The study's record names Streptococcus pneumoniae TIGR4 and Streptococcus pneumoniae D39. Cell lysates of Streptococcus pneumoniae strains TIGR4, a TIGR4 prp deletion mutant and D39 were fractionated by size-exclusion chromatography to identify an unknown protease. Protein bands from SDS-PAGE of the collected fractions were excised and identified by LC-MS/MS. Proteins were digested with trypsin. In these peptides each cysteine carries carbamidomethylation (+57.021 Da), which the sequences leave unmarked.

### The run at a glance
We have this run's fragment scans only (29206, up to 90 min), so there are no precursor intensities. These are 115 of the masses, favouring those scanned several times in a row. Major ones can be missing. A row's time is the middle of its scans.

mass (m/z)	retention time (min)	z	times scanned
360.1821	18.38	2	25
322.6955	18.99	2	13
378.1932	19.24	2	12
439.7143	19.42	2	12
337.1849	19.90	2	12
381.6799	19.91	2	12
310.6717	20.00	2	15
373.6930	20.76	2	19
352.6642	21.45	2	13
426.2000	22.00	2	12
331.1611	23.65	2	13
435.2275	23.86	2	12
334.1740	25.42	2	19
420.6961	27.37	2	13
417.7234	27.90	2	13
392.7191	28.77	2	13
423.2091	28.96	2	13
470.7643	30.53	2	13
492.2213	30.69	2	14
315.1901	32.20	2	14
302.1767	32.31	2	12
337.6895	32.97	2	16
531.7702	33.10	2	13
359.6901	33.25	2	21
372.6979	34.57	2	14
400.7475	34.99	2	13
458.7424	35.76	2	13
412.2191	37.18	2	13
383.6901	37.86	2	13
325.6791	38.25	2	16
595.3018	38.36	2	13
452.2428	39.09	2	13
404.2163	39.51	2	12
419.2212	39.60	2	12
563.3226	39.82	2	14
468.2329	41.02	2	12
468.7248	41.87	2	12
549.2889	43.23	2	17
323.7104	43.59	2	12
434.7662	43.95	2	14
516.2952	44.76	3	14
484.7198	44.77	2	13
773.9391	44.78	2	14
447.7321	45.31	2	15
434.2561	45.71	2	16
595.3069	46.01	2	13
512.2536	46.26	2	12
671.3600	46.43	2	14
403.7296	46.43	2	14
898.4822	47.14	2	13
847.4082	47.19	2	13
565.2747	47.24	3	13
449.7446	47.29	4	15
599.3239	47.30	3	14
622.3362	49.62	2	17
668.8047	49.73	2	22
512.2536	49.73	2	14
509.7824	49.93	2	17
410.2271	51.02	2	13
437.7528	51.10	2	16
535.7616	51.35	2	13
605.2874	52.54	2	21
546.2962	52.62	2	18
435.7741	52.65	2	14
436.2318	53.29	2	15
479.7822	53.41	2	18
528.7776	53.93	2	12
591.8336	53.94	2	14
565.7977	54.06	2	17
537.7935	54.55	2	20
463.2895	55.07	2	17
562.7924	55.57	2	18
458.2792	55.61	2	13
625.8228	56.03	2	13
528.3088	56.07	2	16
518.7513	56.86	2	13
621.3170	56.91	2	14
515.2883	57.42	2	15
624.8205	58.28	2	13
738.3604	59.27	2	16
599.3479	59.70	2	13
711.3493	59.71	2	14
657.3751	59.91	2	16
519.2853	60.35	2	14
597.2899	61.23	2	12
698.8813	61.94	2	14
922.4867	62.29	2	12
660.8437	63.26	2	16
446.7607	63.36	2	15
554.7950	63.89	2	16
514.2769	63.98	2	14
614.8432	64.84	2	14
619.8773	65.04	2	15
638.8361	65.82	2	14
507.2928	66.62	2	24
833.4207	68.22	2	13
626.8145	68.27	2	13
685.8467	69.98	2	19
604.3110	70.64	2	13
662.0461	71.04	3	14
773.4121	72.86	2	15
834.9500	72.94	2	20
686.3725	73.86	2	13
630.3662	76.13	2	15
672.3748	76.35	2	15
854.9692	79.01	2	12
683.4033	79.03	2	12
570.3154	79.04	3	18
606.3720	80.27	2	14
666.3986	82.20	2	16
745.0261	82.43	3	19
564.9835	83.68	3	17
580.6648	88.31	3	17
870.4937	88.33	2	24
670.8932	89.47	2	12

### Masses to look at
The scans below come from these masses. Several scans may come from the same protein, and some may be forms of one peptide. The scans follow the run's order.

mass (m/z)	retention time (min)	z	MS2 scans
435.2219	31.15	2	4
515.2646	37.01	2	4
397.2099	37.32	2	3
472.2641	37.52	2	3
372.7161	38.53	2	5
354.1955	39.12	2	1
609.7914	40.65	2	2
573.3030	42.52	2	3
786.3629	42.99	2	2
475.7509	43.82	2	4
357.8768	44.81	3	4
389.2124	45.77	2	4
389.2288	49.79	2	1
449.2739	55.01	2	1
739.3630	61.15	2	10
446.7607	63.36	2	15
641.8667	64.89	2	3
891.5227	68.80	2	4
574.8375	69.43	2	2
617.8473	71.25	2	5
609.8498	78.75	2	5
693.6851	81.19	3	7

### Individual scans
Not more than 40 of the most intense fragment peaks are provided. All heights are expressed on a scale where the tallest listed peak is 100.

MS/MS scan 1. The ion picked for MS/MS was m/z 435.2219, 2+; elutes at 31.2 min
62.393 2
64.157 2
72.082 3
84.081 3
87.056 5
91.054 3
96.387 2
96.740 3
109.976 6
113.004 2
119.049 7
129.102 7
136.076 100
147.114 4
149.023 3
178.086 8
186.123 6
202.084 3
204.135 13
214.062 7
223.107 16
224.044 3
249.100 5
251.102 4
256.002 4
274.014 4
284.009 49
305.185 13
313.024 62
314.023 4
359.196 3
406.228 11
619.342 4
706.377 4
Peaks accounted for: 72.082: imm V; 84.081: imm K-NH3; 87.056: imm N; 129.102: y1-H2O; 136.076: imm Y; 147.114: y1; 186.123: y2-H2O; 202.084: internal SN; 204.135: y2; 223.107: a2; 251.102: b2; 305.185: y3; 359.196: internal VTTG; 406.228: y4; 619.342: y6; 706.377: y7
Interpretation: YSNVTTGK
Certainty: 0.99

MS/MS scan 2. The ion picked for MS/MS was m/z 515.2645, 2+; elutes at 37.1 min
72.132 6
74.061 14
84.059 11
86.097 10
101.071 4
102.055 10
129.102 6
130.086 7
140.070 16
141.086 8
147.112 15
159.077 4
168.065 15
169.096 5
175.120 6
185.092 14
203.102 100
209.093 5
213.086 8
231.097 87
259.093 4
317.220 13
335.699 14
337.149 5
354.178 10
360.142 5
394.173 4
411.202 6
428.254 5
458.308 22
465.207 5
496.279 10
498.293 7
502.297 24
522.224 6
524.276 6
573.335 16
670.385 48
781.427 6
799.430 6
Peaks accounted for: 74.061: a1; 86.097: imm L/I; 101.071: imm Q; 102.055: imm E; 129.102: y1-H2O; 130.086: y1-NH3; 147.112: y1; 169.096: internal PA; 203.102: a2; 213.086: b2-H2O; 231.097: b2; 259.093: internal EE; 317.220: y3; 335.699: y7++; 354.178: internal PAGQ; 360.142: b3; 411.202: internal PAGQG; 428.254: y4-NH3; 502.297: y5; 573.335: y6; 670.385: y7; 781.427: y8-H2O; 799.430: y8
Interpretation: TEEPAGQGIK
Certainty: 0.99

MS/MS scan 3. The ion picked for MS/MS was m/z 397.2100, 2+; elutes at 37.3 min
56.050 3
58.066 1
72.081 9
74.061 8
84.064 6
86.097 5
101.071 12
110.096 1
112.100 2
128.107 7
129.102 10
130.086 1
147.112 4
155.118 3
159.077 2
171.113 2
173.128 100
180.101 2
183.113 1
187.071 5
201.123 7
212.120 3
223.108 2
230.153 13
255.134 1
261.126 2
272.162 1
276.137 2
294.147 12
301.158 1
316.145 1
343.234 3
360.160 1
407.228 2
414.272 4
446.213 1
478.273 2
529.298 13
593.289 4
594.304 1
Peaks accounted for: 72.081: imm V; 74.061: a1; 86.097: imm L/I; 129.102: y1-H2O; 130.086: y1-NH3; 147.112: y1; 159.077: internal DA-CO; 173.128: a2; 183.113: b2-H2O; 187.071: internal DA; 201.123: b2; 261.126: internal LM[Oxidation]; 276.137: y2-H2O; 294.147: y2; 316.145: b3; 343.234: y3-CH4SO; 407.228: y3; 414.272: y4-CH4SO; 478.273: y4; 529.298: y5-CH4SO; 593.289: y5
Interpretation: TVDALM[Oxidation]K
Certainty: 0.99

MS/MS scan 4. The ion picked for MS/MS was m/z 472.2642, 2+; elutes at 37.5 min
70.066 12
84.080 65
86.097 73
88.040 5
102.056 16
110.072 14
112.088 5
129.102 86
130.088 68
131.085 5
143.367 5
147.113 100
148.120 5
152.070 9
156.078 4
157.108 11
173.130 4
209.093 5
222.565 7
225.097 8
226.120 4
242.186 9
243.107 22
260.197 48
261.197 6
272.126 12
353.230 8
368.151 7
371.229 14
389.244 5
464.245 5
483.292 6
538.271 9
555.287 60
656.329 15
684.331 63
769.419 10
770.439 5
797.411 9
Peaks accounted for: 70.066: imm P; 84.080: imm K-NH3; 86.097: imm L/I; 88.040: imm D; 102.056: imm E; 112.088: imm R-NH3; 129.102: y1-H2O; 130.088: y1-NH3; 147.113: y1; 242.186: y2-H2O; 260.197: y2; 353.230: b3; 371.229: y3-H2O; 389.244: y3; 555.287: b5; 684.331: b6; 769.419: a7; 797.411: b7
Interpretation: RPVSDELK
Certainty: 0.99

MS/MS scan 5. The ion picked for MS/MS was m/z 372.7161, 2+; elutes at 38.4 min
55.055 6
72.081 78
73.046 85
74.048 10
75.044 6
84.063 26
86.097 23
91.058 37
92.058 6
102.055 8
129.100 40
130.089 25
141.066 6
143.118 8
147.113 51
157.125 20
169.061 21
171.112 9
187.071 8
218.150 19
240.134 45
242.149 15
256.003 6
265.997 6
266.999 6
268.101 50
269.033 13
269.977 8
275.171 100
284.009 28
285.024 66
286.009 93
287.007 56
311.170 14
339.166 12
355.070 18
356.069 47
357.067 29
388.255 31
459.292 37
Peaks accounted for: 72.081: imm V; 86.097: imm L/I; 102.055: a1; 130.089: y1-NH3; 147.113: y1; 169.061: b2-H2O; 187.071: b2; 218.150: y2; 242.149: internal AIG; 275.171: y3; 339.166: b4-H2O; 388.255: y4; 459.292: y5
Interpretation: EGVAIGAK
Certainty: 0.99

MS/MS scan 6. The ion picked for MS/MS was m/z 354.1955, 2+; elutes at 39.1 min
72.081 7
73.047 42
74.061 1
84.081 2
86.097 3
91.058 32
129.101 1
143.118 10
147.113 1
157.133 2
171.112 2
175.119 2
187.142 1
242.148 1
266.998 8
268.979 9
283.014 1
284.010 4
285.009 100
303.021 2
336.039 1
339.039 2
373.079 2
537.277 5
Peaks accounted for: 72.081: imm V; 143.118: a2; 171.112: b2; 175.119: y1; 242.148: b3; 537.277: y5
Interpretation: VAASGFR
Certainty: 0.80

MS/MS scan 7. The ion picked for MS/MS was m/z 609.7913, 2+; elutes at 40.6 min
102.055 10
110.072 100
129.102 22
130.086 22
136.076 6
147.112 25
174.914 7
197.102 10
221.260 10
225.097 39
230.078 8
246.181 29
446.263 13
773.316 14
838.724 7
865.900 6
Peaks accounted for: 102.055: imm E; 110.072: imm H; 129.102: y1-H2O; 130.086: y1-NH3; 136.076: imm Y; 147.112: y1; 197.102: a2; 225.097: b2; 230.078: internal ND; 246.181: y2; 446.263: y4; 773.316: b7
Interpretation: HSGYVNDAEVK
Certainty: 0.90

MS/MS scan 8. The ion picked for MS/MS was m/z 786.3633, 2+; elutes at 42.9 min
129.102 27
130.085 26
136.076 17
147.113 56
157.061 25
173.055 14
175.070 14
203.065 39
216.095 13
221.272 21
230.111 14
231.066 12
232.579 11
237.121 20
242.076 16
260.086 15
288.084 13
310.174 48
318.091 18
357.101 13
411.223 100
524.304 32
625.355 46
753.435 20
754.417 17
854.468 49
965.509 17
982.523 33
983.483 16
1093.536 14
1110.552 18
Peaks accounted for: 129.102: y1-H2O; 130.085: y1-NH3; 136.076: imm Y; 147.113: y1; 173.055: internal DG; 175.070: a2; 203.065: b2; 216.095: internal SQ; 230.111: internal QT; 242.076: internal DGS-H2O; 260.086: internal DGS; 288.084: internal DDG; 310.174: y2; 318.091: b3; 357.101: b4-H2O; 411.223: y3; 524.304: y4; 625.355: y5; 854.468: y7; 965.509: y8-NH3; 982.523: y8; 1093.536: y9-NH3
Interpretation: SDDGSQQTQTITYK
Certainty: 0.99

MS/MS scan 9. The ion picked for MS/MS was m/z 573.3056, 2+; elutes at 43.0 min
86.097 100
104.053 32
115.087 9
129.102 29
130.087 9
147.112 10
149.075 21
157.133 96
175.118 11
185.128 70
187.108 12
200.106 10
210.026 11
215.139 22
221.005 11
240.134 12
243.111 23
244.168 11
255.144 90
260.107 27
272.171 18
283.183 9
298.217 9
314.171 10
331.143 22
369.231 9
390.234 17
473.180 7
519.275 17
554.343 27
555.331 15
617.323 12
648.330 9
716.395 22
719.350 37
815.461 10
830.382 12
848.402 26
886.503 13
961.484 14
Peaks accounted for: 86.097: imm L/I; 129.102: y1-H2O; 130.087: y1-NH3; 147.112: y1; 157.133: a2; 185.128: b2; 298.217: b3; 314.171: internal LEA; 390.234: y3; 519.275: y4; 648.330: y5; 719.350: y6; 830.382: y7-H2O; 848.402: y7; 961.484: y8
Interpretation: ALLEAEEKDK
Certainty: 0.50
Lower-ranked matches: AILEAEEKDK 0.50

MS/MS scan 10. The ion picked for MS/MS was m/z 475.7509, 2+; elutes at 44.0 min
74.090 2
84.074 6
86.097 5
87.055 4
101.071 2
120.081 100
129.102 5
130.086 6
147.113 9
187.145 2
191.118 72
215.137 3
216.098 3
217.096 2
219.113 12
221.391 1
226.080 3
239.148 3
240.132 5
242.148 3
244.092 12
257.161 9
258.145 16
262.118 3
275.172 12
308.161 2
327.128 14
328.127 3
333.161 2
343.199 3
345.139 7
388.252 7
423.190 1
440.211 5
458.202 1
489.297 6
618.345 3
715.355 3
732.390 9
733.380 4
Peaks accounted for: 86.097: imm L/I; 87.055: imm N; 101.071: imm Q; 120.081: imm F; 129.102: y1-H2O; 130.086: y1-NH3; 147.113: y1; 191.118: a2; 216.098: internal NE-CO; 219.113: b2; 226.080: internal NE-H2O; 242.148: internal IQ; 244.092: internal NE; 257.161: y2-H2O; 258.145: y2-NH3; 262.118: internal FN; 275.172: y2; 327.128: internal NET-H2O; 333.161: b3; 343.199: internal TIQ; 345.139: internal NET; 388.252: y3; 489.297: y4; 618.345: y5; 715.355: y6-NH3; 732.390: y6
Interpretation: AFNETIQK
Certainty: 0.99

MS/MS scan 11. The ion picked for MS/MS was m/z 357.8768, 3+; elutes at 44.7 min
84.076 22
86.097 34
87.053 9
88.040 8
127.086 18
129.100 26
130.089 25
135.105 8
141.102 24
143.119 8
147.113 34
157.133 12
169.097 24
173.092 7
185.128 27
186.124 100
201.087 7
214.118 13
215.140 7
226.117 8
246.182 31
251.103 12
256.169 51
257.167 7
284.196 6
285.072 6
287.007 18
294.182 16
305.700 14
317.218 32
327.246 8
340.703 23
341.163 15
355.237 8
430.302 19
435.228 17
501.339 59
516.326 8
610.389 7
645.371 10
Peaks accounted for: 86.097: imm L/I; 147.113: y1; 157.133: a2; 185.128: b2; 516.326: y4; 645.371: y5
Interpretation: LAEIEVNRK
Certainty: 0.99

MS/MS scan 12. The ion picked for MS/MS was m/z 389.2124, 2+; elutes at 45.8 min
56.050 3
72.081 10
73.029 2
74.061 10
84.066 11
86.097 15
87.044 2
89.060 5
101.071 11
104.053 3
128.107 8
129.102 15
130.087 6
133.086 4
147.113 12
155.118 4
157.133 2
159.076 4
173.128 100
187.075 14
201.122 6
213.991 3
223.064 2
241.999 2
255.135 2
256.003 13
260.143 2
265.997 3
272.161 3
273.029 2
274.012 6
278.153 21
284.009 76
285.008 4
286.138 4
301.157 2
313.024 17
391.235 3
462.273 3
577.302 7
Relative to scan 3, the neutral mass is about 16.00 Da lighter. Shared peaks include scan 3's b2 and y1. Shifted by that mass: that scan's y2 to 278.153, y3 to 391.235, y4 to 462.273, y5 to 577.302.
Peaks accounted for: 72.081: imm V; 74.061: a1; 86.097: imm L/I; 104.053: imm M; 129.102: y1-H2O; 130.087: y1-NH3; 147.113: y1; 173.128: a2; 201.122: b2; 260.143: y2-H2O; 278.153: y2; 286.138: internal VDA; 391.235: y3; 462.273: y4; 577.302: y5
Interpretation: TVDALMK
Certainty: 0.99

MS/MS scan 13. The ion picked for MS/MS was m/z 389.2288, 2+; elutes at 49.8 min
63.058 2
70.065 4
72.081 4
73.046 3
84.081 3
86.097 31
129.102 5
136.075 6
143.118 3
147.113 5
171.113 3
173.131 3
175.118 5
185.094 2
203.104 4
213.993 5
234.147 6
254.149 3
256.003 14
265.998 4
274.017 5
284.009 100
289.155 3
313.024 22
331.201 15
Peaks accounted for: 70.065: imm P; 84.081: imm K-NH3; 86.097: imm L/I; 129.102: y1-H2O; 136.075: imm Y; 143.118: a2; 147.113: y1; 171.113: b2; 234.147: y2; 331.201: y3
Interpretation: LGLYPSK
Certainty: 0.90

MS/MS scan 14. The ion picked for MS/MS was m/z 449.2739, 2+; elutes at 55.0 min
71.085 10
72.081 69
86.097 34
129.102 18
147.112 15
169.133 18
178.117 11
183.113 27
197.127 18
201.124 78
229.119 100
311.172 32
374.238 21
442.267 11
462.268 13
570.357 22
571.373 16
Peaks accounted for: 72.081: imm V; 86.097: imm L/I; 129.102: y1-H2O; 147.112: y1; 169.133: internal VP-CO; 197.127: internal VP; 201.124: a2; 229.119: b2; 311.172: internal PVN; 374.238: y3; 570.357: y5
Interpretation: VEVPVNIK
Certainty: 0.98

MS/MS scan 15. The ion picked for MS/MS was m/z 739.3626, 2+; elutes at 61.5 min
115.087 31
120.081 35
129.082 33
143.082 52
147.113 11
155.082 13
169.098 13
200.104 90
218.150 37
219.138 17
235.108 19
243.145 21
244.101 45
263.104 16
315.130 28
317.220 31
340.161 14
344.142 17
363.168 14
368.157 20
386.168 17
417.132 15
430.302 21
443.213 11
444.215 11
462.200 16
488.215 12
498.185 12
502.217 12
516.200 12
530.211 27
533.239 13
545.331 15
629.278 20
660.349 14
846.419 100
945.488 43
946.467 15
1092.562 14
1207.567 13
Peaks accounted for: 115.087: a2; 120.081: imm F; 143.082: b2; 147.113: y1; 200.104: b3; 218.150: y2; 235.108: internal DF-CO; 263.104: internal DF; 315.130: internal AGAD; 317.220: y3; 368.157: b5-H2O; 386.168: b5; 430.302: y4; 443.213: internal DDLV; 533.239: b6; 545.331: y5; 660.349: y6; 846.419: y8; 945.488: y9; 1092.562: y10; 1207.567: y11
Interpretation: AAGADFVGEDDLVAK
Certainty: 0.99

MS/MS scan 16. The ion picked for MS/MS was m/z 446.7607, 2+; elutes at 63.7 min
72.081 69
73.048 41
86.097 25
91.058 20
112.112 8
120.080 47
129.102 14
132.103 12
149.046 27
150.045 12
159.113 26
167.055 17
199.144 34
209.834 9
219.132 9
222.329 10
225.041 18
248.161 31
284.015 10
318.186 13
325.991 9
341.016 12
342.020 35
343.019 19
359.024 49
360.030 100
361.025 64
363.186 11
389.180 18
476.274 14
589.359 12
Peaks accounted for: 72.081: imm V; 86.097: imm L/I; 120.080: imm F; 129.102: a2; 248.161: y2; 363.186: y3; 476.274: y4; 589.359: y5
Interpretation: VGFLLDTK
Certainty: 0.80

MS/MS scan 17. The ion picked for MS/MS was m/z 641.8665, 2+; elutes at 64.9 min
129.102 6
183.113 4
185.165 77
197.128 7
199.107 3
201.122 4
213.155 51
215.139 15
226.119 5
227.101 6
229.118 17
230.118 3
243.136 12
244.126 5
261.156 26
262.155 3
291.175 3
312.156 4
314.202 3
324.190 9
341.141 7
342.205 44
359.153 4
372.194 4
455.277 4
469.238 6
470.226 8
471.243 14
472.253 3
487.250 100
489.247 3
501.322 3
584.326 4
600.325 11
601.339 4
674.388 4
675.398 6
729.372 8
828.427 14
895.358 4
Peaks accounted for: 129.102: y1-H2O; 185.165: a2; 199.107: internal PE-CO; 201.122: internal VE-CO; 227.101: internal PE; 229.118: internal VE; 244.126: y2-NH3; 261.156: y2; 314.202: a3; 324.190: b3-H2O; 342.205: b3; 372.194: y3-H2O; 469.238: y4-H2O; 470.226: y4-NH3; 471.243: internal EIVE; 487.250: y4; 600.325: y5; 729.372: y6
Interpretation: LVEIVEIPENK
Certainty: 0.99

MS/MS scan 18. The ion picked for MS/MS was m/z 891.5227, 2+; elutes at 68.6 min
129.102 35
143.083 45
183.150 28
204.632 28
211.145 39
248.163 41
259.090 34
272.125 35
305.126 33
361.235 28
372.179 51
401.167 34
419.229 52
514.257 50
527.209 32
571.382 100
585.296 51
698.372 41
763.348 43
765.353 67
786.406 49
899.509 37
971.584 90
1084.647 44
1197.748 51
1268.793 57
Peaks accounted for: 129.102: y1-H2O; 143.083: b2; 183.150: internal PL-CO; 211.145: internal PL; 248.163: y2; 259.090: internal EE; 272.125: b3; 372.179: internal EEL; 401.167: b4; 514.257: b5; 571.382: y5; 585.296: b6; 698.372: b7; 971.584: y9; 1197.748: y11; 1268.793: y12
Interpretation: AAEELALISGQKPLITK
Certainty: 0.99

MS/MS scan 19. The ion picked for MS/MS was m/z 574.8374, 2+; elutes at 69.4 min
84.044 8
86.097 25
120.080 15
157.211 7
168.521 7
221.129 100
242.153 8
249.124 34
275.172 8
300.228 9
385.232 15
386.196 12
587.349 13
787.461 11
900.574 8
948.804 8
Peaks accounted for: 84.044: imm Q-NH3; 86.097: imm L/I; 120.080: imm F; 221.129: a2; 249.124: b2; 275.172: y2; 385.232: y7-H2O++; 386.196: y3-NH3; 587.349: y5; 787.461: y7
Interpretation: TFLSLAIQQK
Certainty: 0.90

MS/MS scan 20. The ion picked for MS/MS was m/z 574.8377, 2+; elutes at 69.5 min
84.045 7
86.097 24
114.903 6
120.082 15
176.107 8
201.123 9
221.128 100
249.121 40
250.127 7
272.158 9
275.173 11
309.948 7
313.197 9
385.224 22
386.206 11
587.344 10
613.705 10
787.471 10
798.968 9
The same precursor as scan 19 and at about the same time. Recurring here: scan 19's b2, y2, y5 and y7.
Peaks accounted for: 84.045: imm Q-NH3; 86.097: imm L/I; 120.082: imm F; 201.123: internal LS; 221.128: a2; 249.121: b2; 272.158: internal SLA; 275.173: y2; 386.206: y3-NH3; 587.344: y5; 787.471: y7
Interpretation: TFLSLAIQQK
Certainty: 0.90

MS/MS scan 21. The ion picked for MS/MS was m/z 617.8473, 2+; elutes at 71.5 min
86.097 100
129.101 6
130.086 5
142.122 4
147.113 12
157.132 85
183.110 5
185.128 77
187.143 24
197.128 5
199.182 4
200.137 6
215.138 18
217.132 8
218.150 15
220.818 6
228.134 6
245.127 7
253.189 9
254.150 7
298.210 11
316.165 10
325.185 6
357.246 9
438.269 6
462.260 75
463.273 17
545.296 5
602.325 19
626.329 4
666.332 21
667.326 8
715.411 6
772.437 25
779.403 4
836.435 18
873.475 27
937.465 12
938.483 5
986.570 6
Peaks accounted for: 86.097: imm L/I; 129.101: y1-H2O; 130.086: y1-NH3; 147.113: y1; 157.132: a2; 185.128: b2; 187.143: internal LT-CO; 197.128: internal LT-H2O; 215.138: internal LT; 217.132: internal PF-CO; 218.150: y2; 228.134: internal GLG; 245.127: internal PF; 298.210: b3; 316.165: internal PFA; 438.269: b5-H2O; 602.325: y6-CH4SO; 666.332: y6; 715.411: y7-CH4SO; 772.437: y8-CH4SO; 779.403: y7; 836.435: y8; 937.465: y9; 986.570: y10-CH4SO
Interpretation: ALLTGLGM[Oxidation]PFAK
Certainty: 0.99

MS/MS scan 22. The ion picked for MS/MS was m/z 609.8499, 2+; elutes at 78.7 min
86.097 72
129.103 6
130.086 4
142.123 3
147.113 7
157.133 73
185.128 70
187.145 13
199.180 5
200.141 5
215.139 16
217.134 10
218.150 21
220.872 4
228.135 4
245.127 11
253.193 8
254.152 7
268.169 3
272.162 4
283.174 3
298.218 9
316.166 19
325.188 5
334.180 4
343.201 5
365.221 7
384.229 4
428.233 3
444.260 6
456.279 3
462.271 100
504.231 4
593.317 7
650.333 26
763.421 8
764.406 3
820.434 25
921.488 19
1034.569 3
Compared with scan 21, this peptide measures about 15.99 Da lighter. The peaks in common include scan 21's b2, b3, y1 and y2. Moved by the same mass: scan 21's y6 to 650.333, y7 to 763.421, y8 to 820.434, y9 to 921.488.
Peaks accounted for: 86.097: imm L/I; 129.103: y1-H2O; 130.086: y1-NH3; 147.113: y1; 157.133: a2; 185.128: b2; 187.145: internal LT-CO; 200.141: y2-H2O; 215.139: internal LT; 217.134: internal PF-CO; 218.150: y2; 228.135: internal GLG; 245.127: internal PF; 254.152: internal LTG-H2O; 272.162: internal LTG; 298.218: b3; 316.166: internal PFA; 365.221: y3; 444.260: y4-H2O; 456.279: b5; 462.271: y4; 593.317: y5; 650.333: y6; 763.421: y7; 820.434: y8; 921.488: y9; 1034.569: y10
Interpretation: ALLTGLGMPFAK
Certainty: 0.99

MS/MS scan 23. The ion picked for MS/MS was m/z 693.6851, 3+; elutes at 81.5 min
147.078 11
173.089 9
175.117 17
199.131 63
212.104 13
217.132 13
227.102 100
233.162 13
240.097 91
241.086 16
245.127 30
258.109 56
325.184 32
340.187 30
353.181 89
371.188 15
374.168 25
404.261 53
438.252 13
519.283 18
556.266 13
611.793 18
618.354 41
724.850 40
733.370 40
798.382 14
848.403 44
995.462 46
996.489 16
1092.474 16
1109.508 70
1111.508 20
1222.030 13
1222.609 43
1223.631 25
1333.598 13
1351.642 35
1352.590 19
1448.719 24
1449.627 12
Peaks accounted for: 175.117: y1; 217.132: internal FP-CO; 227.102: internal PE; 240.097: b2-H2O; 241.086: b2-NH3; 245.127: internal FP; 258.109: b2; 353.181: b3-H2O; 371.188: b3; 374.168: internal FPE; 404.261: y3; 519.283: y4; 611.793: y10++; 618.354: y5; 724.850: y12++; 733.370: y6; 798.382: y13++; 848.403: y7; 995.462: y8; 1092.474: y9-NH3; 1109.508: y9; 1222.609: y10; 1351.642: y11; 1448.719: y12
Interpretation: EQLIFPEINFDDVDKTR
Certainty: 0.99

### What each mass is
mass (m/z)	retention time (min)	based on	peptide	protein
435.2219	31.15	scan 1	YSNVTTGK	pyrG
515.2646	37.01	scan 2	TEEPAGQGIK	pyrG
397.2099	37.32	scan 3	TVDALM[Oxidation]K	rpsJ
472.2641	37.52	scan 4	RPVSDELK	SP-0191-like C-terminal domain-containing protein (A0A0H2UNC7)
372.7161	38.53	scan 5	EGVAIGAK	rplE
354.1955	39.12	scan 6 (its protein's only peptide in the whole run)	VAASGFR (uncertain)	Lantibiotic synthetase (A0A4J1UA30), if the peptide is right (rests on one peptide)
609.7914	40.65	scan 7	HSGYVNDAEVK	pyrG
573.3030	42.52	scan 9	ALLEAEEKDK (I or L uncertain)	SP-0191-like C-terminal domain-containing protein (A0A0H2UNC7)
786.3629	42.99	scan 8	SDDGSQQTQTITYK	SP-0191-like C-terminal domain-containing protein (A0A0H2UNC7)
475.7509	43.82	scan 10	AFNETIQK	rplA
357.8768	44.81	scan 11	LAEIEVNRK	rplT
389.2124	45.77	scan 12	TVDALMK	rpsJ
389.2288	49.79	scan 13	LGLYPSK	pyrG
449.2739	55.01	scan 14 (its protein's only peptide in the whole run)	VEVPVNIK	lacD (rests on one peptide)
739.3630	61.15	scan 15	AAGADFVGEDDLVAK	rplA
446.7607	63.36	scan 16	VGFLLDTK (uncertain)	pyk, if the peptide is right
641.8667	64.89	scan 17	LVEIVEIPENK	pyrG
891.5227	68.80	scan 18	AAEELALISGQKPLITK	rplE
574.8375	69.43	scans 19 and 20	TFLSLAIQQK	SP-0191-like C-terminal domain-containing protein (A0A0H2UNC7)
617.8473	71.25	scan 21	ALLTGLGM[Oxidation]PFAK	rplE
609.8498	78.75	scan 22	ALLTGLGMPFAK	rplE
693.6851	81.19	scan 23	EQLIFPEINFDDVDKTR	rplE

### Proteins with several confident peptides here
- Scans 1, 2, 7, 13 and 17: 5 peptides of CTP synthase (pyrG, Q97S93). These scans cover residues 87-94, 214-223, 316-326, 434-440 and 491-501 of its 535 residues.
- Scans 4, 8, 9, 19 and 20: 4 peptides of SP-0191-like C-terminal domain-containing protein (SP_0191, A0A0H2UNC7). These scans cover residues 60-73, 76-93 and 107-116 of its 189 residues.
- Scans 5, 18, 21, 22 and 23: 4 peptides of Large ribosomal subunit protein uL5 (rplE, Q04MM4). These scans cover residues 54-70, 82-89, 135-151 and 169-180 of its 180 residues.
- Scans 10 and 15: 2 peptides of Large ribosomal subunit protein uL1 (rplA, Q04LP6). These scans cover residues 89-103 and 191-198 of its 229 residues.